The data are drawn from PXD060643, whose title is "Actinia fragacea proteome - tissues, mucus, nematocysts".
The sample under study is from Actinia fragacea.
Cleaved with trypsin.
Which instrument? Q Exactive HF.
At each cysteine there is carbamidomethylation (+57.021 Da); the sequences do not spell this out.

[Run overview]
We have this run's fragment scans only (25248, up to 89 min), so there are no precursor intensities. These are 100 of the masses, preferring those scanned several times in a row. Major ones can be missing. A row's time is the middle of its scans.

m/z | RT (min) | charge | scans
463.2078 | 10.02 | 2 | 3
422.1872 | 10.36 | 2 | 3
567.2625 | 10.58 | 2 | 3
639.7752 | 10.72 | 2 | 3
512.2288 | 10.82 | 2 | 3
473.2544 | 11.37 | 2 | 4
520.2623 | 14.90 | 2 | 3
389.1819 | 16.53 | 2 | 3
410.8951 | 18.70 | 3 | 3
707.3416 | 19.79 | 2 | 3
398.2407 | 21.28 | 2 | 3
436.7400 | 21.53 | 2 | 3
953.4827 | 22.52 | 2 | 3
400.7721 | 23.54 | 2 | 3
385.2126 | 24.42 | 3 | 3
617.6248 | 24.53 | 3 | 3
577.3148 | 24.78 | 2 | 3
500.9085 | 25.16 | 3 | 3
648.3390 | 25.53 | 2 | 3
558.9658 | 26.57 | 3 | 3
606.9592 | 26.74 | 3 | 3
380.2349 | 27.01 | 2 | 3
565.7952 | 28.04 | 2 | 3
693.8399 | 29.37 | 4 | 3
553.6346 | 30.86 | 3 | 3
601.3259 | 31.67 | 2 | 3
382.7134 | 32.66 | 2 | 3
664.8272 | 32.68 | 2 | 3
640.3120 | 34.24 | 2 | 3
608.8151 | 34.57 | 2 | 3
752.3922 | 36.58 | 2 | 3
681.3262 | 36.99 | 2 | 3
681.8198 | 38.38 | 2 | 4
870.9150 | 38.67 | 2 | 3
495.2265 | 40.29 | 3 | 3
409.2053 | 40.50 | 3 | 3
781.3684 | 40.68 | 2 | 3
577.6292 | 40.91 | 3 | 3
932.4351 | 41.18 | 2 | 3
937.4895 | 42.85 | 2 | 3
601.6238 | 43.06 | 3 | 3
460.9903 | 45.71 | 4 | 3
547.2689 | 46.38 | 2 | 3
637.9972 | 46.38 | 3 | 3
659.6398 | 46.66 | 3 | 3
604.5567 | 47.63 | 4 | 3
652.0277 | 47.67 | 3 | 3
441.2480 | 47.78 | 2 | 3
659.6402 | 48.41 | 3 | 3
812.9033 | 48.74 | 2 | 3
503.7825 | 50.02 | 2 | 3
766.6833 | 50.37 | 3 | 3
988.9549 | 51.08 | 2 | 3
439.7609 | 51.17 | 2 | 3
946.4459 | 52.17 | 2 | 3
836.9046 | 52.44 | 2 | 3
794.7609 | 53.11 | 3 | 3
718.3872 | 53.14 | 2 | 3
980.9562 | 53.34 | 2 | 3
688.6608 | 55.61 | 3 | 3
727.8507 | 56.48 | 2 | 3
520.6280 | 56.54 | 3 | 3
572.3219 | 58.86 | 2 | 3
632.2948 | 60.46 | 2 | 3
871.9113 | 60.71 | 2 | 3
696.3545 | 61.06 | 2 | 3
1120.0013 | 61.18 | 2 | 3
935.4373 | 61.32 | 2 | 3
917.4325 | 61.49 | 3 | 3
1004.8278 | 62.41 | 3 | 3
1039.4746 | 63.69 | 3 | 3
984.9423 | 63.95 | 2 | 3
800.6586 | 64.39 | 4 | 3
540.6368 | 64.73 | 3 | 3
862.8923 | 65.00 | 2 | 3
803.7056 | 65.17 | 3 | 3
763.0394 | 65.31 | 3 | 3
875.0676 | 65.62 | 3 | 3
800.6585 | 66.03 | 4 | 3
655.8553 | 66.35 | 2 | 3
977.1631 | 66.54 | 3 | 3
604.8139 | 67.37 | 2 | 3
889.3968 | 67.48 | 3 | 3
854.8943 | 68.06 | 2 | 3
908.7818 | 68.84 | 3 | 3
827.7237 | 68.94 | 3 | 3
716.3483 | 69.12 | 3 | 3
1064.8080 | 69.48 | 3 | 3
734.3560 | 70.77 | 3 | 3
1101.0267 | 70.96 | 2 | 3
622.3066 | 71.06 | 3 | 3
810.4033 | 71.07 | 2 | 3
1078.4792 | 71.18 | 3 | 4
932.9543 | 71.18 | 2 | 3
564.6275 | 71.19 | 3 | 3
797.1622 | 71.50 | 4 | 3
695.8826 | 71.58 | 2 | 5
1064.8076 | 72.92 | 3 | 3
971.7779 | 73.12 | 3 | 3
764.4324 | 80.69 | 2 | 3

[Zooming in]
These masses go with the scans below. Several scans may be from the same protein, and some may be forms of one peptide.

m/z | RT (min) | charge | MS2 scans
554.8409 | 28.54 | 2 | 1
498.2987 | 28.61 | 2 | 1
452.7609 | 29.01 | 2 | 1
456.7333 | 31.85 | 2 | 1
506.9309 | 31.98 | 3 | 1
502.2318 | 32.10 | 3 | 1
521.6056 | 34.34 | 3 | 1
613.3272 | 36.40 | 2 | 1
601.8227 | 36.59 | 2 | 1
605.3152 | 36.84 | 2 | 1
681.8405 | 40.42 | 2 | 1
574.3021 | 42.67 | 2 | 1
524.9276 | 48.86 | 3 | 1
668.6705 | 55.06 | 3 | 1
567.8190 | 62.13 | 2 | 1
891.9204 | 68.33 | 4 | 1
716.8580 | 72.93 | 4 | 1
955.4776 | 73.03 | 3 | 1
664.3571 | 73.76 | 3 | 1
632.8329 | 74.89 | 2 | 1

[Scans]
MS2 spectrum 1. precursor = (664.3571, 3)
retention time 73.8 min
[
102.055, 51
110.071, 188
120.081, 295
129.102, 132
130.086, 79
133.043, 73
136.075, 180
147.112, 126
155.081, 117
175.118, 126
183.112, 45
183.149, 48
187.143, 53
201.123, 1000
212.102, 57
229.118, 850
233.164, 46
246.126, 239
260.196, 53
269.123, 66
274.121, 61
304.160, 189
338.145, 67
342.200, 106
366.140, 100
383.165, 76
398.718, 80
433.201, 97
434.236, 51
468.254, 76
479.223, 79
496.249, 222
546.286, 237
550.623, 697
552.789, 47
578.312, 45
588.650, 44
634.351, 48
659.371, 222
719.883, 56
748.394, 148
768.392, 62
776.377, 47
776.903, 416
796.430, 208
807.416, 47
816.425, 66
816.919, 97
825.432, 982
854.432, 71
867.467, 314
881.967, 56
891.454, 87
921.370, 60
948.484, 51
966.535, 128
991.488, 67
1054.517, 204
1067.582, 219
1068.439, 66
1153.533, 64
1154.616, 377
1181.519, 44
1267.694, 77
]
Peptide candidates: {"DILPGGGNLSTVAHIIEER": "confident"}
Peak annotations:
[
102.055, 51 immonium E
110.071, 188 immonium H
120.081, 295 ?
129.102, 132 ?
130.086, 79 ?
133.043, 73 ?
136.075, 180 ?
147.112, 126 ?
155.081, 117 PG internal
175.118, 126 y1
183.112, 45 ?
183.149, 48 ?
187.143, 53 ?
201.123, 1000 a2
212.102, 57 PGG internal
229.118, 850 b2
233.164, 46 ?
246.126, 239 ?
260.196, 53 ?
269.123, 66 PGGG internal
274.121, 61 ?
304.160, 189 y2
338.145, 67 ?
342.200, 106 b3
366.140, 100 ?
383.165, 76 PGGGN internal
398.718, 80 y6++
433.201, 97 y3
434.236, 51 y7++
468.254, 76 ?
479.223, 79 ?
496.249, 222 PGGGNL internal
546.286, 237 y4
550.623, 697 y16+++
552.789, 47 ?
578.312, 45 ?
588.650, 44 ?
634.351, 48 y11++
659.371, 222 y5
719.883, 56 y13++
748.394, 148 y14++
768.392, 62 y15-NH3++
776.377, 47 ?
776.903, 416 y15++
796.430, 208 y6
807.416, 47 ?
816.425, 66 y16-H2O++
816.919, 97 y16-NH3++
825.432, 982 y16++
854.432, 71 ?
867.467, 314 y7
881.967, 56 y17++
891.454, 87 ?
921.370, 60 ?
948.484, 51 ?
966.535, 128 y8
991.488, 67 ?
1054.517, 204 ?
1067.582, 219 y9
1068.439, 66 ?
1153.533, 64 ?
1154.616, 377 y10
1181.519, 44 ?
1267.694, 77 y11
]

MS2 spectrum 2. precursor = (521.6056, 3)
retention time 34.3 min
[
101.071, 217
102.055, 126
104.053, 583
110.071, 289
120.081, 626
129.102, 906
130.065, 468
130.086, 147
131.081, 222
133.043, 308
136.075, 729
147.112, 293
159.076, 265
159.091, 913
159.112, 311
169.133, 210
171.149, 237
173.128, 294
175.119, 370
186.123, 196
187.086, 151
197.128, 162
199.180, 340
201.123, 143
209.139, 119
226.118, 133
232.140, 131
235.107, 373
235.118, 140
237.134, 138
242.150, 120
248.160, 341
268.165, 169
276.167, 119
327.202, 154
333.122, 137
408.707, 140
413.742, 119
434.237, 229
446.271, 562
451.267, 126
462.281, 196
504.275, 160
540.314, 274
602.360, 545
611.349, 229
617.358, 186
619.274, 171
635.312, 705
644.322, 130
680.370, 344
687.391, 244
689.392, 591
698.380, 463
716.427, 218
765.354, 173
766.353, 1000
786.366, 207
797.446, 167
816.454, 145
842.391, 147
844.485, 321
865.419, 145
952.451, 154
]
Peptide candidates: {"ASGKPVASVMNSWTK": "confident"}
Peak annotations:
[
101.071, 217 ?
102.055, 126 ?
104.053, 583 immonium M
110.071, 289 ?
120.081, 626 ?
129.102, 906 y1-H2O
130.065, 468 ?
130.086, 147 y1-NH3
131.081, 222 a2
133.043, 308 ?
136.075, 729 ?
147.112, 293 y1
159.076, 265 b2
159.091, 913 immonium W
159.112, 311 ?
169.133, 210 ?
171.149, 237 ?
173.128, 294 ?
175.119, 370 ?
186.123, 196 ?
187.086, 151 ?
197.128, 162 ?
199.180, 340 ?
201.123, 143 ?
209.139, 119 ?
226.118, 133 ?
232.140, 131 ?
235.107, 373 ?
235.118, 140 ?
237.134, 138 ?
242.150, 120 ?
248.160, 341 y2
268.165, 169 PVA internal
276.167, 119 ?
327.202, 154 ?
333.122, 137 MNS internal
408.707, 140 ?
413.742, 119 ?
434.237, 229 y3
446.271, 562 ?
451.267, 126 ?
462.281, 196 ?
504.275, 160 ?
540.314, 274 b6
602.360, 545 ?
611.349, 229 b7
617.358, 186 ?
619.274, 171 ?
635.312, 705 y5
644.322, 130 ?
680.370, 344 b8-H2O
687.391, 244 ?
689.392, 591 ?
698.380, 463 b8
716.427, 218 ?
765.354, 173 ?
766.353, 1000 y6
786.366, 207 ?
797.446, 167 b9
816.454, 145 ?
842.391, 147 ?
844.485, 321 ?
865.419, 145 y7
952.451, 154 y8
]

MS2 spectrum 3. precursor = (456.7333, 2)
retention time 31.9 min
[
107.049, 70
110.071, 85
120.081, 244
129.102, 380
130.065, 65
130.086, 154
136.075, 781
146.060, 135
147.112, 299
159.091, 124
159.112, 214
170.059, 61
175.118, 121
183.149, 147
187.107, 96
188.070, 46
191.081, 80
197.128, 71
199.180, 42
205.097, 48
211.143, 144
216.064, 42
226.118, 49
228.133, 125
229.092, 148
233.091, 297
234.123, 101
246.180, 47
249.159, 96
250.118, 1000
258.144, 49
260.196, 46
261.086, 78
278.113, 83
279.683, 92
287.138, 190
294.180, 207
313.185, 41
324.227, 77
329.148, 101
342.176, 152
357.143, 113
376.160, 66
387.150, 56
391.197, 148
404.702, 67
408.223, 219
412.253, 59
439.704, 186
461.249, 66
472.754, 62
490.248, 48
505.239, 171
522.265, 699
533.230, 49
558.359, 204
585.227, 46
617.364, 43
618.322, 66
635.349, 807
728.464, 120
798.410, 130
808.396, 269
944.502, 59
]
Peptide candidates: {"NYLNNFK": "confident"}
Peak annotations:
[
107.049, 70 ?
110.071, 85 ?
120.081, 244 immonium F
129.102, 380 y1-H2O
130.065, 65 ?
130.086, 154 y1-NH3
136.075, 781 immonium Y
146.060, 135 ?
147.112, 299 y1
159.091, 124 ?
159.112, 214 ?
170.059, 61 ?
175.118, 121 ?
183.149, 147 ?
187.107, 96 ?
188.070, 46 ?
191.081, 80 ?
197.128, 71 ?
199.180, 42 ?
205.097, 48 ?
211.143, 144 ?
216.064, 42 ?
226.118, 49 ?
228.133, 125 LN internal
229.092, 148 NN internal
233.091, 297 ?
234.123, 101 ?
246.180, 47 ?
249.159, 96 ?
250.118, 1000 a2
258.144, 49 ?
260.196, 46 ?
261.086, 78 b2-NH3
278.113, 83 b2
279.683, 92 ?
287.138, 190 ?
294.180, 207 y2
313.185, 41 ?
324.227, 77 ?
329.148, 101 ?
342.176, 152 LNN internal
357.143, 113 ?
376.160, 66 NNF internal
387.150, 56 ?
391.197, 148 b3
404.702, 67 ?
408.223, 219 y3
412.253, 59 ?
439.704, 186 ?
461.249, 66 ?
472.754, 62 ?
490.248, 48 ?
505.239, 171 b4
522.265, 699 y4
533.230, 49 ?
558.359, 204 ?
585.227, 46 ?
617.364, 43 ?
618.322, 66 y5-NH3
635.349, 807 y5
728.464, 120 ?
798.410, 130 y6
808.396, 269 ?
944.502, 59 ?
]

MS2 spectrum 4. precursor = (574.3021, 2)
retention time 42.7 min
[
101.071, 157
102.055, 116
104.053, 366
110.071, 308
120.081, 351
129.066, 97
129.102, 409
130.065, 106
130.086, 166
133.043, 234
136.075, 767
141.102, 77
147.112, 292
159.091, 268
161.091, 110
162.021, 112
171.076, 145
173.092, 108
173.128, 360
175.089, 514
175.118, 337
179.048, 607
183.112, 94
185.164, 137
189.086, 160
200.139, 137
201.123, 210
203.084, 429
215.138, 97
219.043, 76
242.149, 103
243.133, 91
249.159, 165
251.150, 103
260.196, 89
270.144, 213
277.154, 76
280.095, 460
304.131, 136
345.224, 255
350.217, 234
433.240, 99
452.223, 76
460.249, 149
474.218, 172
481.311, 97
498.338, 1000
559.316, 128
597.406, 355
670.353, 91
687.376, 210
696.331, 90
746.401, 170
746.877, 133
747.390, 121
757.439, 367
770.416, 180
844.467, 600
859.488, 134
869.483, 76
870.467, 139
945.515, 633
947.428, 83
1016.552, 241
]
Peptide candidates: {"MATSCVPILR": "confident"}
Peak annotations:
[
101.071, 157 ?
102.055, 116 ?
104.053, 366 immonium M
110.071, 308 ?
120.081, 351 ?
129.066, 97 ?
129.102, 409 ?
130.065, 106 ?
130.086, 166 ?
133.043, 234 immonium C(cam)
136.075, 767 ?
141.102, 77 ?
147.112, 292 ?
159.091, 268 ?
161.091, 110 ?
162.021, 112 ?
171.076, 145 ?
173.092, 108 ?
173.128, 360 ?
175.089, 514 a2
175.118, 337 y1
179.048, 607 ?
183.112, 94 ?
185.164, 137 ?
189.086, 160 ?
200.139, 137 ?
201.123, 210 ?
203.084, 429 b2
215.138, 97 ?
219.043, 76 ?
242.149, 103 ?
243.133, 91 ?
249.159, 165 ?
251.150, 103 ?
260.196, 89 ?
270.144, 213 ?
277.154, 76 ?
280.095, 460 ?
304.131, 136 b3
345.224, 255 ?
350.217, 234 ?
433.240, 99 ?
452.223, 76 ?
460.249, 149 ?
474.218, 172 ?
481.311, 97 y4-NH3
498.338, 1000 y4
559.316, 128 ?
597.406, 355 y5
670.353, 91 ?
687.376, 210 ?
696.331, 90 ?
746.401, 170 ?
746.877, 133 ?
747.390, 121 ?
757.439, 367 y6
770.416, 180 ?
844.467, 600 y7
859.488, 134 ?
869.483, 76 ?
870.467, 139 ?
945.515, 633 y8
947.428, 83 ?
1016.552, 241 y9
]

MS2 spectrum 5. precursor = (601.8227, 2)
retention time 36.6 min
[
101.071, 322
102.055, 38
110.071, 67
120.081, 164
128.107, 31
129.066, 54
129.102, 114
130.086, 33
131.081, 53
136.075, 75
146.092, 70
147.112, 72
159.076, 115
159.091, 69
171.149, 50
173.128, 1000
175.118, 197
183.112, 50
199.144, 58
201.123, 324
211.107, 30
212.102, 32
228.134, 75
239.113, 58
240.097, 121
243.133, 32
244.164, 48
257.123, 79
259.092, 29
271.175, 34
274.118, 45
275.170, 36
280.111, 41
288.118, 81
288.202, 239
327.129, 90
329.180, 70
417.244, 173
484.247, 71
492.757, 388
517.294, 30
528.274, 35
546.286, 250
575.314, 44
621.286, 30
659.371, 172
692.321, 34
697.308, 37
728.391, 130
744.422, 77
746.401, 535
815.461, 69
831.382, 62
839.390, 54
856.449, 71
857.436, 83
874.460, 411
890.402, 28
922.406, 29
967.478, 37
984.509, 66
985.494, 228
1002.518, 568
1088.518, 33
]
Peptide candidates: {"TVQQSLEEIR": "confident"}
Peak annotations:
[
101.071, 322 immonium Q
102.055, 38 immonium E
110.071, 67 ?
120.081, 164 ?
128.107, 31 ?
129.066, 54 ?
129.102, 114 ?
130.086, 33 ?
131.081, 53 ?
136.075, 75 ?
146.092, 70 ?
147.112, 72 ?
159.076, 115 ?
159.091, 69 ?
171.149, 50 ?
173.128, 1000 a2
175.118, 197 y1
183.112, 50 b2-H2O
199.144, 58 ?
201.123, 324 b2
211.107, 30 ?
212.102, 32 ?
228.134, 75 VQ internal
239.113, 58 ?
240.097, 121 ?
243.133, 32 LE internal
244.164, 48 ?
257.123, 79 QQ internal
259.092, 29 EE internal
271.175, 34 y2-NH3
274.118, 45 ?
275.170, 36 ?
280.111, 41 ?
288.118, 81 ?
288.202, 239 y2
327.129, 90 ?
329.180, 70 b3
417.244, 173 y3
484.247, 71 ?
492.757, 388 y8-H2O++
517.294, 30 ?
528.274, 35 y4-H2O
546.286, 250 y4
575.314, 44 ?
621.286, 30 ?
659.371, 172 y5
692.321, 34 ?
697.308, 37 ?
728.391, 130 y6-H2O
744.422, 77 ?
746.401, 535 y6
815.461, 69 ?
831.382, 62 ?
839.390, 54 ?
856.449, 71 y7-H2O
857.436, 83 y7-NH3
874.460, 411 y7
890.402, 28 ?
922.406, 29 ?
967.478, 37 ?
984.509, 66 y8-H2O
985.494, 228 y8-NH3
1002.518, 568 y8
1088.518, 33 ?
]

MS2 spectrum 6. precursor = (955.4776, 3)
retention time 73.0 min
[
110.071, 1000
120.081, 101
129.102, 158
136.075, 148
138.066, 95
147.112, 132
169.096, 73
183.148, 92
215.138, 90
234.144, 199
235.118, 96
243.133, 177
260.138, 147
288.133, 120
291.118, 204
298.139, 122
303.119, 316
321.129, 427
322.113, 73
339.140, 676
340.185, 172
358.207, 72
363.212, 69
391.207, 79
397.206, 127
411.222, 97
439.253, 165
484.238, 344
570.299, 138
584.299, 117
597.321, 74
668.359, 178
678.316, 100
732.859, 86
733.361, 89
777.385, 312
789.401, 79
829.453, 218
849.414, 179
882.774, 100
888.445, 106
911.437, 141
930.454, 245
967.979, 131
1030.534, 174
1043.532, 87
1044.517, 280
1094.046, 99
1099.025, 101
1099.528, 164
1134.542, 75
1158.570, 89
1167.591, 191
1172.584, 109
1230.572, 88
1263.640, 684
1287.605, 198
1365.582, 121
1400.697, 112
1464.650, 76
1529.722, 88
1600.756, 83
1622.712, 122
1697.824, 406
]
Peptide candidates: {"NSHPIEVPVGHPAEIDEIFDAISYSK": "confident"}
Peak annotations:
[
110.071, 1000 immonium H
120.081, 101 immonium F
129.102, 158 y1-H2O
136.075, 148 immonium Y
138.066, 95 ?
147.112, 132 y1
169.096, 73 PA internal
183.148, 92 ?
215.138, 90 IE-CO internal
234.144, 199 y2
235.118, 96 HP internal
243.133, 177 IE internal
260.138, 147 ?
288.133, 120 ?
291.118, 204 ?
298.139, 122 PAE internal
303.119, 316 ?
321.129, 427 b3-H2O
322.113, 73 b3-NH3
339.140, 676 b3
340.185, 172 PIE internal
358.207, 72 ?
363.212, 69 ?
391.207, 79 PVGH internal
397.206, 127 y3
411.222, 97 PAEI internal
439.253, 165 PIEV internal
484.238, 344 y4
570.299, 138 ?
584.299, 117 b11++
597.321, 74 y5
668.359, 178 y6
678.316, 100 b6
732.859, 86 b14++
733.361, 89 b14++ M+1
777.385, 312 b7
789.401, 79 b15++
829.453, 218 ?
849.414, 179 y15++
882.774, 100 ?
888.445, 106 y24+++
911.437, 141 b17++
930.454, 245 y8
967.979, 131 b18++
1030.534, 174 b10
1043.532, 87 y9
1044.517, 280 y19++
1094.046, 99 y20++
1099.025, 101 b20++
1099.528, 164 b20++ M+1
1134.542, 75 b21++
1158.570, 89 y21++
1167.591, 191 b11
1172.584, 109 y10
1230.572, 88 ?
1263.640, 684 y23++
1287.605, 198 y11
1365.582, 121 ?
1400.697, 112 y12
1464.650, 76 ?
1529.722, 88 y13
1600.756, 83 y14
1622.712, 122 ?
1697.824, 406 y15
]

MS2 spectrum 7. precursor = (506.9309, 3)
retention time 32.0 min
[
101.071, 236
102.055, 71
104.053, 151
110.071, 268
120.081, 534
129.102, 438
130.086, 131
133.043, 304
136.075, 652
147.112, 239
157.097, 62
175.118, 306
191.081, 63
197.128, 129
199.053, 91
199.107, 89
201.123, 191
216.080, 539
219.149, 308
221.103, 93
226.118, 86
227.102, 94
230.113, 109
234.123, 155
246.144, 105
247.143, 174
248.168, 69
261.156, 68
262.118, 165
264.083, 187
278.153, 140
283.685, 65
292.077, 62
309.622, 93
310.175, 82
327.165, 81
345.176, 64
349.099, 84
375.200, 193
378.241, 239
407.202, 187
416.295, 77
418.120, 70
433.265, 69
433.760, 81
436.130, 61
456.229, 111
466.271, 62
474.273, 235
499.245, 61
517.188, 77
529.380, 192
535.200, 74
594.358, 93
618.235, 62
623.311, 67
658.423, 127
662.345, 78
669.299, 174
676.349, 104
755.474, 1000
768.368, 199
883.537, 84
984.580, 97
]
Peptide candidates: unknown

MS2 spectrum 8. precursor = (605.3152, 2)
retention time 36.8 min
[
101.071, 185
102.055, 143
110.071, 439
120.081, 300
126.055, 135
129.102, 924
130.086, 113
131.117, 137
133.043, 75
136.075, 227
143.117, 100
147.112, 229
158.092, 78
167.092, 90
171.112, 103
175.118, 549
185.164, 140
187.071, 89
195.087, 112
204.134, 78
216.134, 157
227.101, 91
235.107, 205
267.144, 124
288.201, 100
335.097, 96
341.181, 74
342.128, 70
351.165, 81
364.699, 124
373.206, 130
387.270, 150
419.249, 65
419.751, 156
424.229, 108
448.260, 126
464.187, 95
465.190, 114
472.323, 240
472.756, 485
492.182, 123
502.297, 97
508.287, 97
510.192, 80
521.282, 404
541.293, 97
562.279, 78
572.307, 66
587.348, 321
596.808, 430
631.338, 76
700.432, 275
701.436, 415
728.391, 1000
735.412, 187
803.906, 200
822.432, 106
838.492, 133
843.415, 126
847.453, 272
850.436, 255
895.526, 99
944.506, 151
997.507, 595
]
Peptide candidates: {"EGEGHLDALLR": "confident"}
Peak annotations:
[
101.071, 185 ?
102.055, 143 a1
110.071, 439 immonium H
120.081, 300 ?
126.055, 135 ?
129.102, 924 ?
130.086, 113 ?
131.117, 137 ?
133.043, 75 ?
136.075, 227 ?
143.117, 100 ?
147.112, 229 ?
158.092, 78 y1-NH3
167.092, 90 ?
171.112, 103 ?
175.118, 549 y1
185.164, 140 ?
187.071, 89 b2
195.087, 112 ?
204.134, 78 ?
216.134, 157 ?
227.101, 91 ?
235.107, 205 ?
267.144, 124 ?
288.201, 100 y2
335.097, 96 ?
341.181, 74 ?
342.128, 70 ?
351.165, 81 ?
364.699, 124 ?
373.206, 130 ?
387.270, 150 ?
419.249, 65 y7++
419.751, 156 ?
424.229, 108 ?
448.260, 126 ?
464.187, 95 ?
465.190, 114 ?
472.323, 240 y4
472.756, 485 ?
492.182, 123 b5-H2O
502.297, 97 ?
508.287, 97 ?
510.192, 80 b5
521.282, 404 ?
541.293, 97 ?
562.279, 78 ?
572.307, 66 ?
587.348, 321 y5
596.808, 430 ?
631.338, 76 ?
700.432, 275 y6
701.436, 415 ?
728.391, 1000 ?
735.412, 187 ?
803.906, 200 ?
822.432, 106 ?
838.492, 133 ?
843.415, 126 ?
847.453, 272 ?
850.436, 255 ?
895.526, 99 ?
944.506, 151 ?
997.507, 595 ?
]

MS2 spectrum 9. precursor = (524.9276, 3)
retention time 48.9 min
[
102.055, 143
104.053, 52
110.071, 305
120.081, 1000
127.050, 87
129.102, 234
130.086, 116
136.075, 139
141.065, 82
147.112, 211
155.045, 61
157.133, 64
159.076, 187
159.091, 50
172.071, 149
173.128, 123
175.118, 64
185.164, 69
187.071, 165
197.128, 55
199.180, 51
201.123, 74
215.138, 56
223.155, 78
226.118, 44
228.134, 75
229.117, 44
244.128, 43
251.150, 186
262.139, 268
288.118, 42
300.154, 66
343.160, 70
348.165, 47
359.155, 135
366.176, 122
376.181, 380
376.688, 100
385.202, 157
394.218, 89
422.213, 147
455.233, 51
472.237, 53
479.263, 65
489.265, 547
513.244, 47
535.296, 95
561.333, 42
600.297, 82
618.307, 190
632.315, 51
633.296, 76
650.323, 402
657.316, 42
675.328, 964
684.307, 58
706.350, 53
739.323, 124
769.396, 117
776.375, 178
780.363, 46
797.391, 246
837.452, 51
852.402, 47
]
Peptide candidates: {"GNLHLDFTGELNDK": "confident"}
Peak annotations:
[
102.055, 143 immonium E
104.053, 52 ?
110.071, 305 immonium H
120.081, 1000 immonium F
127.050, 87 ?
129.102, 234 y1-H2O
130.086, 116 y1-NH3
136.075, 139 ?
141.065, 82 TG-H2O internal
147.112, 211 y1
155.045, 61 b2-NH3
157.133, 64 ?
159.076, 187 TG internal
159.091, 50 ?
172.071, 149 b2
173.128, 123 ?
175.118, 64 ?
185.164, 69 ?
187.071, 165 GE internal
197.128, 55 ?
199.180, 51 ?
201.123, 74 LD-CO internal
215.138, 56 ?
223.155, 78 LH-CO internal
226.118, 44 ?
228.134, 75 NL internal
229.117, 44 LD internal
244.128, 43 y2-H2O
251.150, 186 LH internal
262.139, 268 y2
288.118, 42 TGE internal
300.154, 66 GEL internal
343.160, 70 LND internal
348.165, 47 ?
359.155, 135 y3-NH3
366.176, 122 HLD internal
376.181, 380 y3
376.688, 100 ?
385.202, 157 ?
394.218, 89 a4
422.213, 147 b4
455.233, 51 ?
472.237, 53 y4-NH3
479.263, 65 LHLD internal
489.265, 547 y4
513.244, 47 HLDF internal
535.296, 95 b5
561.333, 42 ?
600.297, 82 y5-H2O
618.307, 190 y5
632.315, 51 b6-H2O
633.296, 76 b6-NH3
650.323, 402 b6
657.316, 42 y6-H2O
675.328, 964 y6
684.307, 58 ?
706.350, 53 ?
739.323, 124 ?
769.396, 117 a7
776.375, 178 y7
780.363, 46 b7-NH3
797.391, 246 b7
837.452, 51 ?
852.402, 47 ?
]

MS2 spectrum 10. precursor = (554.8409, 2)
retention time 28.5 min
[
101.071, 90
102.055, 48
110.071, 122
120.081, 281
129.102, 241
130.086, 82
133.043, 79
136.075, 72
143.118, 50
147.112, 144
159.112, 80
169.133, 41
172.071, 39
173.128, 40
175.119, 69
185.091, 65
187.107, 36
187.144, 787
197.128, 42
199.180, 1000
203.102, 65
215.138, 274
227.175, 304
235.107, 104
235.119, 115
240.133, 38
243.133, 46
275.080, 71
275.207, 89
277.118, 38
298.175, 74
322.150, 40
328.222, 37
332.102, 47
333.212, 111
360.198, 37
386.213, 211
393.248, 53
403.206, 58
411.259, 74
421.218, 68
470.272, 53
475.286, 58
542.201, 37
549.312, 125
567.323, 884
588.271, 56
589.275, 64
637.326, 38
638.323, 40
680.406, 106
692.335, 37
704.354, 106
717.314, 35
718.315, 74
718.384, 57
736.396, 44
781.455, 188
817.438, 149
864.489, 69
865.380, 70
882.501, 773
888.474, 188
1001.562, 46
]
Peptide candidates: {"LITTIPHSVK": "confident"}
Peak annotations:
[
101.071, 90 ?
102.055, 48 ?
110.071, 122 immonium H
120.081, 281 ?
129.102, 241 y1-H2O
130.086, 82 y1-NH3
133.043, 79 ?
136.075, 72 ?
143.118, 50 ?
147.112, 144 y1
159.112, 80 SV-CO internal
169.133, 41 ?
172.071, 39 ?
173.128, 40 ?
175.119, 69 ?
185.091, 65 TT-H2O internal
187.107, 36 SV internal
187.144, 787 IT-CO internal
197.128, 42 IT-H2O internal
199.180, 1000 a2
203.102, 65 TT internal
215.138, 274 IT internal
227.175, 304 b2
235.107, 104 ?
235.119, 115 PH internal
240.133, 38 ?
243.133, 46 ?
275.080, 71 ?
275.207, 89 ?
277.118, 38 ?
298.175, 74 ?
322.150, 40 PHS internal
328.222, 37 b3
332.102, 47 ?
333.212, 111 y3
360.198, 37 ?
386.213, 211 ?
393.248, 53 ?
403.206, 58 ?
411.259, 74 b4-H2O
421.218, 68 PHSV internal
470.272, 53 y4
475.286, 58 ?
542.201, 37 ?
549.312, 125 y5-H2O
567.323, 884 y5
588.271, 56 ?
589.275, 64 ?
637.326, 38 ?
638.323, 40 ?
680.406, 106 y6
692.335, 37 ?
704.354, 106 ?
717.314, 35 ?
718.315, 74 ?
718.384, 57 ?
736.396, 44 ?
781.455, 188 y7
817.438, 149 ?
864.489, 69 y8-H2O
865.380, 70 ?
882.501, 773 y8
888.474, 188 ?
1001.562, 46 ?
]

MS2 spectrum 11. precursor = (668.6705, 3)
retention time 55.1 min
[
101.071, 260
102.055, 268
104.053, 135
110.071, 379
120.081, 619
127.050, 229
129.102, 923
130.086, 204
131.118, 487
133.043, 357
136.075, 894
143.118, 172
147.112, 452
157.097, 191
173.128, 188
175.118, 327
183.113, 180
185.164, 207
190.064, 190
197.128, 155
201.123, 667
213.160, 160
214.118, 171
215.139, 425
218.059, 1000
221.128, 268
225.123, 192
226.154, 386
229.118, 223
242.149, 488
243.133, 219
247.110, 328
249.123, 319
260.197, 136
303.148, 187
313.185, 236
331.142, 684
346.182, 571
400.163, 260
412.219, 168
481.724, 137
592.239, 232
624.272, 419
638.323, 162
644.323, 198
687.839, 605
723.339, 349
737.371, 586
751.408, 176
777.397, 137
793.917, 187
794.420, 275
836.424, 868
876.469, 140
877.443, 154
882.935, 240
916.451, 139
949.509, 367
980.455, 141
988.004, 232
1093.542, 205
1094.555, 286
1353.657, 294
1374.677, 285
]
Peptide candidates: no reliable match

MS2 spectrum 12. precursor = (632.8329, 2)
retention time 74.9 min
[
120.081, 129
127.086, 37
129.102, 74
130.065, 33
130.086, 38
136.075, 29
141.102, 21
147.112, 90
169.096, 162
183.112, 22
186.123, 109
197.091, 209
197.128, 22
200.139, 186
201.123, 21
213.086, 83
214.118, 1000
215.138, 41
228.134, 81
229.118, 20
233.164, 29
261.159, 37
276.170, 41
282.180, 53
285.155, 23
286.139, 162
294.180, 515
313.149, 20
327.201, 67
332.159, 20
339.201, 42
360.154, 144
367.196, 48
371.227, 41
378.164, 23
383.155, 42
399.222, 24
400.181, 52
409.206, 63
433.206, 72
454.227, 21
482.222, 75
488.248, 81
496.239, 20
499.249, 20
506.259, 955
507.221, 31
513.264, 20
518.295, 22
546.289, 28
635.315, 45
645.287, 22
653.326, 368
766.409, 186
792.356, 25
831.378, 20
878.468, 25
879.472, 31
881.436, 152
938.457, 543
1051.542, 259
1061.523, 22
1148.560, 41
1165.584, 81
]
Peptide candidates: {"VNLGDIFPDFK": "confident"}
Peak annotations:
[
120.081, 129 immonium F
127.086, 37 ?
129.102, 74 y1-H2O
130.065, 33 ?
130.086, 38 y1-NH3
136.075, 29 ?
141.102, 21 ?
147.112, 90 y1
169.096, 162 ?
183.112, 22 ?
186.123, 109 a2
197.091, 209 b2-NH3
197.128, 22 ?
200.139, 186 NL-CO internal
201.123, 21 DI-CO internal
213.086, 83 PD internal
214.118, 1000 b2
215.138, 41 ?
228.134, 81 NL internal
229.118, 20 DI internal
233.164, 29 IF-CO internal
261.159, 37 IF internal
276.170, 41 y2-H2O
282.180, 53 ?
285.155, 23 NLG internal
286.139, 162 LGD internal
294.180, 515 y2
313.149, 20 ?
327.201, 67 b3
332.159, 20 ?
339.201, 42 ?
360.154, 144 FPD internal
367.196, 48 b4-NH3
371.227, 41 ?
378.164, 23 ?
383.155, 42 ?
399.222, 24 LGDI internal
400.181, 52 NLGD internal
409.206, 63 y3
433.206, 72 GDIF internal
454.227, 21 ?
482.222, 75 b5-NH3
488.248, 81 y4-H2O
496.239, 20 ?
499.249, 20 b5
506.259, 955 y4
507.221, 31 FPDF internal
513.264, 20 ?
518.295, 22 ?
546.289, 28 ?
635.315, 45 y5-H2O
645.287, 22 ?
653.326, 368 y5
766.409, 186 y6
792.356, 25 ?
831.378, 20 ?
878.468, 25 ?
879.472, 31 ?
881.436, 152 y7
938.457, 543 y8
1051.542, 259 y9
1061.523, 22 ?
1148.560, 41 y10-NH3
1165.584, 81 y10
]

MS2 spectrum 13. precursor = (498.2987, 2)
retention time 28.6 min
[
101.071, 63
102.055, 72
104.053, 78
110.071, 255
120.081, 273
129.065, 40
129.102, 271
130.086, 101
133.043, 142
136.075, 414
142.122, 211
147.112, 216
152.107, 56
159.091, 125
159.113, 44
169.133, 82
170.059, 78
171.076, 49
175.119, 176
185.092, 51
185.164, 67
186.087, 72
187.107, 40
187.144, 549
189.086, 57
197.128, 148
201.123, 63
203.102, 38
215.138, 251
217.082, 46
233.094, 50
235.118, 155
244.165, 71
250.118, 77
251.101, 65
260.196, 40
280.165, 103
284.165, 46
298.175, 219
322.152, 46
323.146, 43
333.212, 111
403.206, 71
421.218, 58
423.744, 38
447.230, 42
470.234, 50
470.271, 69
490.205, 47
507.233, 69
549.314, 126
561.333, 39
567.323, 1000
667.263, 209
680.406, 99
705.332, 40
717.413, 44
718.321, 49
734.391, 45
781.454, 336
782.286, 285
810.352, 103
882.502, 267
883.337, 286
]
Compared with scan 10, the neutral mass is about 113.08 Da lighter. Recurring here: that scan's y1, y3, y4, y5, y6, y7 and y8. Moved by the same mass: scan 10's b3 to 215.138 (b2 here).
Peptide candidates: {"ITTIPHSVK": "confident"}
Peak annotations:
[
101.071, 63 ?
102.055, 72 ?
104.053, 78 ?
110.071, 255 immonium H
120.081, 273 ?
129.065, 40 ?
129.102, 271 y1-H2O
130.086, 101 y1-NH3
133.043, 142 ?
136.075, 414 ?
142.122, 211 ?
147.112, 216 y1
152.107, 56 ?
159.091, 125 ?
159.113, 44 SV-CO internal
169.133, 82 ?
170.059, 78 ?
171.076, 49 ?
175.119, 176 ?
185.092, 51 TT-H2O internal
185.164, 67 ?
186.087, 72 ?
187.107, 40 SV internal
187.144, 549 a2
189.086, 57 ?
197.128, 148 b2-H2O
201.123, 63 ?
203.102, 38 TT internal
215.138, 251 b2
217.082, 46 ?
233.094, 50 ?
235.118, 155 PH internal
244.165, 71 ?
250.118, 77 ?
251.101, 65 ?
260.196, 40 ?
280.165, 103 ?
284.165, 46 y5++
298.175, 219 b3-H2O
322.152, 46 PHS internal
323.146, 43 ?
333.212, 111 y3
403.206, 71 ?
421.218, 58 PHSV internal
423.744, 38 ?
447.230, 42 ?
470.234, 50 ?
470.271, 69 y4
490.205, 47 ?
507.233, 69 ?
549.314, 126 y5-H2O
561.333, 39 ?
567.323, 1000 y5
667.263, 209 ?
680.406, 99 y6
705.332, 40 ?
717.413, 44 ?
718.321, 49 ?
734.391, 45 ?
781.454, 336 y7
782.286, 285 ?
810.352, 103 ?
882.502, 267 y8
883.337, 286 ?
]

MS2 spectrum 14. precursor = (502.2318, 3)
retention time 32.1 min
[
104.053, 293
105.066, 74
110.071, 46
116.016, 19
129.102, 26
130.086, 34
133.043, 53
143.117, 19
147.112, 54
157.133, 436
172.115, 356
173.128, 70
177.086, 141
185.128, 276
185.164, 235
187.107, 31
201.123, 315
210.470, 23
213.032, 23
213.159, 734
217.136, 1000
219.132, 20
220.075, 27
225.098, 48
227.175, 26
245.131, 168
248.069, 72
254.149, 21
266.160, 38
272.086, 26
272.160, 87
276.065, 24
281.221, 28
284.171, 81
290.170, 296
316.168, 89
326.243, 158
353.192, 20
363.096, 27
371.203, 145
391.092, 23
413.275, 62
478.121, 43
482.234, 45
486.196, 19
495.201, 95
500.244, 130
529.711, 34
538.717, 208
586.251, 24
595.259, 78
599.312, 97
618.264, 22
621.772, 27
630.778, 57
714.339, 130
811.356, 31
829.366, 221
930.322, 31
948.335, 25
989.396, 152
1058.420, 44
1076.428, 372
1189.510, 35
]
Peptide candidates: {"MIALSCDDVESHK": "confident"}
Peak annotations:
[
104.053, 293 immonium M
105.066, 74 ?
110.071, 46 immonium H
116.016, 19 ?
129.102, 26 y1-H2O
130.086, 34 y1-NH3
133.043, 53 immonium C(cam)
143.117, 19 ?
147.112, 54 y1
157.133, 436 IA-CO internal
172.115, 356 ?
173.128, 70 LS-CO internal
177.086, 141 ?
185.128, 276 IA internal
185.164, 235 ?
187.107, 31 ?
201.123, 315 LS internal
210.470, 23 ?
213.032, 23 ?
213.159, 734 ?
217.136, 1000 a2
219.132, 20 ?
220.075, 27 SC-CO internal
225.098, 48 SH internal
227.175, 26 ?
245.131, 168 b2
248.069, 72 SC internal
254.149, 21 ALS-H2O internal
266.160, 38 y2-H2O
272.086, 26 ?
272.160, 87 ALS internal
276.065, 24 CD internal
281.221, 28 ?
284.171, 81 y2
290.170, 296 ?
316.168, 89 b3
326.243, 158 ?
353.192, 20 y3-H2O
363.096, 27 SCD internal
371.203, 145 y3
391.092, 23 CDD internal
413.275, 62 ?
478.121, 43 SCDD internal
482.234, 45 y4-H2O
486.196, 19 y8-H2O++
495.201, 95 y8++
500.244, 130 y4
529.711, 34 y9-H2O++
538.717, 208 y9++
586.251, 24 y10-H2O++
595.259, 78 y10++
599.312, 97 y5
618.264, 22 ?
621.772, 27 y11-H2O++
630.778, 57 y11++
714.339, 130 y6
811.356, 31 y7-H2O
829.366, 221 y7
930.322, 31 ?
948.335, 25 ?
989.396, 152 y8
1058.420, 44 y9-H2O
1076.428, 372 y9
1189.510, 35 y10
]

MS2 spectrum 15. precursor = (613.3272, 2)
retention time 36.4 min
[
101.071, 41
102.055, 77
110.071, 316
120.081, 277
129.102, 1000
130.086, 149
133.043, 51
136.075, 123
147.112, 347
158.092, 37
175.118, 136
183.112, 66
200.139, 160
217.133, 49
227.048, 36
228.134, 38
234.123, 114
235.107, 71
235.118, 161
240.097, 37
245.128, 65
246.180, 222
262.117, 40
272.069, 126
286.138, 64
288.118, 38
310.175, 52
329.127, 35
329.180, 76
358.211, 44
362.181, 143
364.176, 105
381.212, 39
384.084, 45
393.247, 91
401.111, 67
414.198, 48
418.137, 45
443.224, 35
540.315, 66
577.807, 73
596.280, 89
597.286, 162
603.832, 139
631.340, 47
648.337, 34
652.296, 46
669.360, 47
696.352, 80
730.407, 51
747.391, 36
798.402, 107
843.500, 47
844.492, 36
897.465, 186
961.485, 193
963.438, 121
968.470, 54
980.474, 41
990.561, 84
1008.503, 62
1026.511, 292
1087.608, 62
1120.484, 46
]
Peptide candidates: {"AKEVEEFFVK": "confident"}
Peak annotations:
[
101.071, 41 ?
102.055, 77 immonium E
110.071, 316 ?
120.081, 277 immonium F
129.102, 1000 y1-H2O
130.086, 149 y1-NH3
133.043, 51 ?
136.075, 123 ?
147.112, 347 y1
158.092, 37 ?
175.118, 136 ?
183.112, 66 b2-NH3
200.139, 160 b2
217.133, 49 ?
227.048, 36 ?
228.134, 38 ?
234.123, 114 ?
235.107, 71 ?
235.118, 161 ?
240.097, 37 ?
245.128, 65 ?
246.180, 222 y2
262.117, 40 ?
272.069, 126 ?
286.138, 64 ?
288.118, 38 ?
310.175, 52 ?
329.127, 35 ?
329.180, 76 b3
358.211, 44 ?
362.181, 143 ?
364.176, 105 ?
381.212, 39 ?
384.084, 45 ?
393.247, 91 y3
401.111, 67 ?
414.198, 48 ?
418.137, 45 ?
443.224, 35 ?
540.315, 66 y4
577.807, 73 y9++
596.280, 89 ?
597.286, 162 ?
603.832, 139 ?
631.340, 47 ?
648.337, 34 ?
652.296, 46 ?
669.360, 47 y5
696.352, 80 ?
730.407, 51 ?
747.391, 36 ?
798.402, 107 y6
843.500, 47 ?
844.492, 36 ?
897.465, 186 y7
961.485, 193 ?
963.438, 121 b8-NH3
968.470, 54 ?
980.474, 41 b8
990.561, 84 ?
1008.503, 62 y8-H2O
1026.511, 292 y8
1087.608, 62 ?
1120.484, 46 ?
]

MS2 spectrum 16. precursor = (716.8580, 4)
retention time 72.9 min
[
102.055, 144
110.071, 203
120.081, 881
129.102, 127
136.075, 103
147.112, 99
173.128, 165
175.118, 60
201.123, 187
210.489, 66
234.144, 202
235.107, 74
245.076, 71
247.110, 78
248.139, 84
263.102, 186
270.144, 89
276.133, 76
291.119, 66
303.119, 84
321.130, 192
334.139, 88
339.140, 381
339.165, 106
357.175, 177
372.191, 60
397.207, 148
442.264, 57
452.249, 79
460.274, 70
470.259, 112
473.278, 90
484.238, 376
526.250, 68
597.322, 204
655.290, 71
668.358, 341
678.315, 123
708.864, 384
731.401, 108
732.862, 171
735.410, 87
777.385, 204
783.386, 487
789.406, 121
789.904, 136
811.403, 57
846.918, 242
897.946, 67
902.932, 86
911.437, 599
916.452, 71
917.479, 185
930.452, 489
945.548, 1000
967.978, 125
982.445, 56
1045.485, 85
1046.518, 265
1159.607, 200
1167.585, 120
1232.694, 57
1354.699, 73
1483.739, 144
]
Same neutral mass as scan 6, at another charge and at about the same time. The peaks in common include scan 6's b18++, y1, y2, y3, y4, y5, y6 and y8.
Peptide candidates: {"NSHPIEVPVGHPAEIDEIFDAISYSK": "confident"}
Peak annotations:
[
102.055, 144 immonium E
110.071, 203 immonium H
120.081, 881 immonium F
129.102, 127 y1-H2O
136.075, 103 immonium Y
147.112, 99 y1
173.128, 165 IS-CO internal
175.118, 60 ?
201.123, 187 IS internal
210.489, 66 ?
234.144, 202 y2
235.107, 74 FD-CO internal
245.076, 71 DE internal
247.110, 78 ?
248.139, 84 ?
263.102, 186 FD internal
270.144, 89 ?
276.133, 76 ?
291.119, 66 ?
303.119, 84 ?
321.130, 192 b3-H2O
334.139, 88 FDA internal
339.140, 381 b3
339.165, 106 ?
357.175, 177 ?
372.191, 60 ?
397.207, 148 y3
442.264, 57 ?
452.249, 79 ?
460.274, 70 ?
470.259, 112 ?
473.278, 90 ?
484.238, 376 y4
526.250, 68 PAEID internal
597.322, 204 y5
655.290, 71 PAEIDE internal
668.358, 341 y6
678.315, 123 b6
708.864, 384 ?
731.401, 108 ?
732.862, 171 b14++
735.410, 87 ?
777.385, 204 b7
783.386, 487 y7
789.406, 121 b15++
789.904, 136 b15++ M+1
811.403, 57 ?
846.918, 242 b16++
897.946, 67 ?
902.932, 86 b17-NH3++
911.437, 599 b17++
916.452, 71 ?
917.479, 185 ?
930.452, 489 y8
945.548, 1000 ?
967.978, 125 b18++
982.445, 56 ?
1045.485, 85 ?
1046.518, 265 ?
1159.607, 200 ?
1167.585, 120 b11
1232.694, 57 ?
1354.699, 73 ?
1483.739, 144 ?
]

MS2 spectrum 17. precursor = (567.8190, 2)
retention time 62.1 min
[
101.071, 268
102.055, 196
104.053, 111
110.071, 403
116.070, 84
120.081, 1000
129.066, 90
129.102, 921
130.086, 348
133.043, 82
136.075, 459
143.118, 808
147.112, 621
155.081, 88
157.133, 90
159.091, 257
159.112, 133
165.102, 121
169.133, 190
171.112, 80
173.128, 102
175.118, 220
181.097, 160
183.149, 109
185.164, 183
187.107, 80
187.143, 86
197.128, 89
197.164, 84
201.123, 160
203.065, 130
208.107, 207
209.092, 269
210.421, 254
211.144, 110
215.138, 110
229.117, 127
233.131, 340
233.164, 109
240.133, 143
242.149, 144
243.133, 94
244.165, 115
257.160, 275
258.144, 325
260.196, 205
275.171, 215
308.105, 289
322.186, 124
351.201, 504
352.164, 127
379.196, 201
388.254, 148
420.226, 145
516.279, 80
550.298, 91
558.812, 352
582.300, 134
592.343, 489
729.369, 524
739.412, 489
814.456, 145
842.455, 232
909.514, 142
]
Peptide candidates: {"QPGLFGFIQK": "confident"}
Peak annotations:
[
101.071, 268 a1
102.055, 196 ?
104.053, 111 ?
110.071, 403 ?
116.070, 84 ?
120.081, 1000 immonium F
129.066, 90 ?
129.102, 921 y1-H2O
130.086, 348 y1-NH3
133.043, 82 ?
136.075, 459 ?
143.118, 808 ?
147.112, 621 y1
155.081, 88 ?
157.133, 90 ?
159.091, 257 ?
159.112, 133 ?
165.102, 121 ?
169.133, 190 ?
171.112, 80 ?
173.128, 102 ?
175.118, 220 ?
181.097, 160 ?
183.149, 109 ?
185.164, 183 ?
187.107, 80 ?
187.143, 86 ?
197.128, 89 ?
197.164, 84 ?
201.123, 160 ?
203.065, 130 ?
208.107, 207 b2-H2O
209.092, 269 b2-NH3
210.421, 254 ?
211.144, 110 ?
215.138, 110 ?
229.117, 127 ?
233.131, 340 ?
233.164, 109 ?
240.133, 143 ?
242.149, 144 ?
243.133, 94 ?
244.165, 115 ?
257.160, 275 y2-H2O
258.144, 325 y2-NH3
260.196, 205 ?
275.171, 215 y2
308.105, 289 ?
322.186, 124 ?
351.201, 504 ?
352.164, 127 FGF internal
379.196, 201 b4-NH3
388.254, 148 y3
420.226, 145 ?
516.279, 80 ?
550.298, 91 ?
558.812, 352 precursor-H2O++
582.300, 134 b6-H2O
592.343, 489 y5
729.369, 524 b7-H2O
739.412, 489 y6
814.456, 145 ?
842.455, 232 b8-H2O
909.514, 142 y8
]

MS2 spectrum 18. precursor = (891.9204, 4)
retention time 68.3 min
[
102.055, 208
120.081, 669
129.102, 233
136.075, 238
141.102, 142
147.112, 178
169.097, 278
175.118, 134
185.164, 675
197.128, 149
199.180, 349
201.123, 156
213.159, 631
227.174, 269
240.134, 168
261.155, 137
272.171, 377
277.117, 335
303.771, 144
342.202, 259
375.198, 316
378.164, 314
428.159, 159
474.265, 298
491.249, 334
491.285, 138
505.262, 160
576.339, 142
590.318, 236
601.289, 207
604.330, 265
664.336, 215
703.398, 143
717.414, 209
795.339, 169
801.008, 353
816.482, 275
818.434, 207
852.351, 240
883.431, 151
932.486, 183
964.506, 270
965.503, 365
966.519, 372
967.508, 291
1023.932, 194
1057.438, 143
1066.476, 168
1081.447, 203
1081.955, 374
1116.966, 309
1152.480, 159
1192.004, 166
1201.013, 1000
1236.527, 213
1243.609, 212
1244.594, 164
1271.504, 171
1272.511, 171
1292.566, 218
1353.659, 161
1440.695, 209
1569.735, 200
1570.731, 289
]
Peptide candidates: not identified

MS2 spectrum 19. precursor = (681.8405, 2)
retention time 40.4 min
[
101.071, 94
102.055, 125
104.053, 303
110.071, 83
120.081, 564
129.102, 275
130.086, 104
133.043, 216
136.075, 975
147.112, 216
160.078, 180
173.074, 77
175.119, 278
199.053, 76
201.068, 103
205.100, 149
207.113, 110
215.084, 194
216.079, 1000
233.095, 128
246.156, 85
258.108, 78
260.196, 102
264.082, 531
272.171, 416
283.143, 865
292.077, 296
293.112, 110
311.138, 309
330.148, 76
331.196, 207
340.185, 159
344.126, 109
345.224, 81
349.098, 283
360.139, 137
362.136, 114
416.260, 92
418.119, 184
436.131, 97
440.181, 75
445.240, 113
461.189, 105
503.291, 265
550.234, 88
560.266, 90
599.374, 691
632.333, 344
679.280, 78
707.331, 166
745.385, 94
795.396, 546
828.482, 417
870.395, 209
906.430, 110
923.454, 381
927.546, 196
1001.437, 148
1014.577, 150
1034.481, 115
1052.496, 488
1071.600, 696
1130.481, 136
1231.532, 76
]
Peptide candidates: unknown

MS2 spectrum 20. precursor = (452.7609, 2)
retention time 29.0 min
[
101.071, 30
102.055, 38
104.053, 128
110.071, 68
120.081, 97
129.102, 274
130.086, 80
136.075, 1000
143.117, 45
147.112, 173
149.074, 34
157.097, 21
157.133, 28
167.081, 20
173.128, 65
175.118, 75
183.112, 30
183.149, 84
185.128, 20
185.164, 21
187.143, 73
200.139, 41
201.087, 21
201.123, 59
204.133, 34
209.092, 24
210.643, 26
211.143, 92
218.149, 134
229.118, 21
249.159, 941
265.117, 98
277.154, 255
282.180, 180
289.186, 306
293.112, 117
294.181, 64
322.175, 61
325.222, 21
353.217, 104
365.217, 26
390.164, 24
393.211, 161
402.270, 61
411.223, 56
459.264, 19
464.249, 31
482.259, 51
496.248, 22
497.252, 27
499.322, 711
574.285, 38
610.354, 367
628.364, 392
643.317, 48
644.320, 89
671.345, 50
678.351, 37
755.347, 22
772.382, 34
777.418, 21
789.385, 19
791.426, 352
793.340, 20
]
Peptide candidates: {"LYEPIAAK": "confident"}
Peak annotations:
[
101.071, 30 ?
102.055, 38 immonium E
104.053, 128 ?
110.071, 68 ?
120.081, 97 ?
129.102, 274 y1-H2O
130.086, 80 y1-NH3
136.075, 1000 immonium Y
143.117, 45 ?
147.112, 173 y1
149.074, 34 ?
157.097, 21 ?
157.133, 28 IA-CO internal
167.081, 20 ?
173.128, 65 ?
175.118, 75 ?
183.112, 30 ?
183.149, 84 PI-CO internal
185.128, 20 IA internal
185.164, 21 ?
187.143, 73 ?
200.139, 41 y2-H2O
201.087, 21 ?
201.123, 59 y2-NH3
204.133, 34 ?
209.092, 24 ?
210.643, 26 ?
211.143, 92 PI internal
218.149, 134 y2
229.118, 21 ?
249.159, 941 a2
265.117, 98 YE-CO internal
277.154, 255 b2
282.180, 180 PIA internal
289.186, 306 y3
293.112, 117 YE internal
294.181, 64 ?
322.175, 61 ?
325.222, 21 ?
353.217, 104 PIAA internal
365.217, 26 ?
390.164, 24 YEP internal
393.211, 161 ?
402.270, 61 y4
411.223, 56 EPIA internal
459.264, 19 ?
464.249, 31 ?
482.259, 51 ?
496.248, 22 ?
497.252, 27 ?
499.322, 711 y5
574.285, 38 ?
610.354, 367 y6-H2O
628.364, 392 y6
643.317, 48 ?
644.320, 89 ?
671.345, 50 ?
678.351, 37 ?
755.347, 22 ?
772.382, 34 ?
777.418, 21 ?
789.385, 19 ?
791.426, 352 y7
793.340, 20 ?
]

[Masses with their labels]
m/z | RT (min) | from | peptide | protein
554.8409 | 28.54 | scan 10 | LITTIPHSVK | Uncharacterized protein LOC116289187 (A0A6P8H6A5)
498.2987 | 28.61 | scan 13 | ITTIPHSVK | Uncharacterized protein LOC116289187 (A0A6P8H6A5)
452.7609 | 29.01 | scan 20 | LYEPIAAK | Aminopeptidase (A0A6P8J852)
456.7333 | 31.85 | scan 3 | NYLNNFK | Aminopeptidase (A0A6P8J852)
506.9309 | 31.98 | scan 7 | unknown | -
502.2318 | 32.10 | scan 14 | MIALSCDDVESHK | Peroxiredoxin-6-like (A0A6P8IU89)
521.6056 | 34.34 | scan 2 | ASGKPVASVMNSWTK | Aminopeptidase (A0A6P8J852)
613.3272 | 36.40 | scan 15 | AKEVEEFFVK | Aminopeptidase (A0A6P8J852)
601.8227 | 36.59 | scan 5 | TVQQSLEEIR | Aminopeptidase (A0A6P8J852)
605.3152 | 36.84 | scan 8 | EGEGHLDALLR | Aminopeptidase (A0A6P8J852)
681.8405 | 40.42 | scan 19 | unknown | -
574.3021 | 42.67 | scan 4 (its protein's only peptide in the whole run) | MATSCVPILR | Mucin-like protein (A0A6P8IQ32) (rests on one peptide)
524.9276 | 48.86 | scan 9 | GNLHLDFTGELNDK | Aminopeptidase (A0A6P8J852)
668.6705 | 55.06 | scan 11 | unknown | -
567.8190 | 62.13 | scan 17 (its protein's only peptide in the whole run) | QPGLFGFIQK | Glycerol-3-phosphate acyltransferase 3-like (A0A6P8J3R9) (rests on one peptide)
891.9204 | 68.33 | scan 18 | unknown | -
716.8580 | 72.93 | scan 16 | NSHPIEVPVGHPAEIDEIFDAISYSK | Aminopeptidase (A0A6P8J852)
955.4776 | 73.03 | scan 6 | NSHPIEVPVGHPAEIDEIFDAISYSK | Aminopeptidase (A0A6P8J852)
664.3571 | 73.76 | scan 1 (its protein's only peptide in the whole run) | DILPGGGNLSTVAHIIEER | Myeloid differentiation primary response protein MyD88-like (A0A6P8HLB3) (rests on one peptide)
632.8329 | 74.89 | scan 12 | VNLGDIFPDFK | Peroxiredoxin-6-like (A0A6P8IU89)

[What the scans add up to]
- Scans 2, 3, 5, 6, 8, 9, 15, 16 and 20: 8 peptides of Aminopeptidase (LOC116307796, A0A6P8J852, Actinia tenebrosa). These scans cover residues 141-154, 413-438, 461-467, 483-497, 679-686, 693-703, 861-870 and 879-888 of its 910 residues.
- Scans 10 and 13: 2 peptides of Uncharacterized protein LOC116289187 (LOC116289187, A0A6P8H6A5, Actinia tenebrosa). These scans cover residues 111-120 of its 137 residues.
- Scans 12 and 14: 2 peptides of Peroxiredoxin-6-like (LOC116304834, A0A6P8IU89, Actinia tenebrosa). These scans cover residues 2-12 and 65-77 of its 218 residues.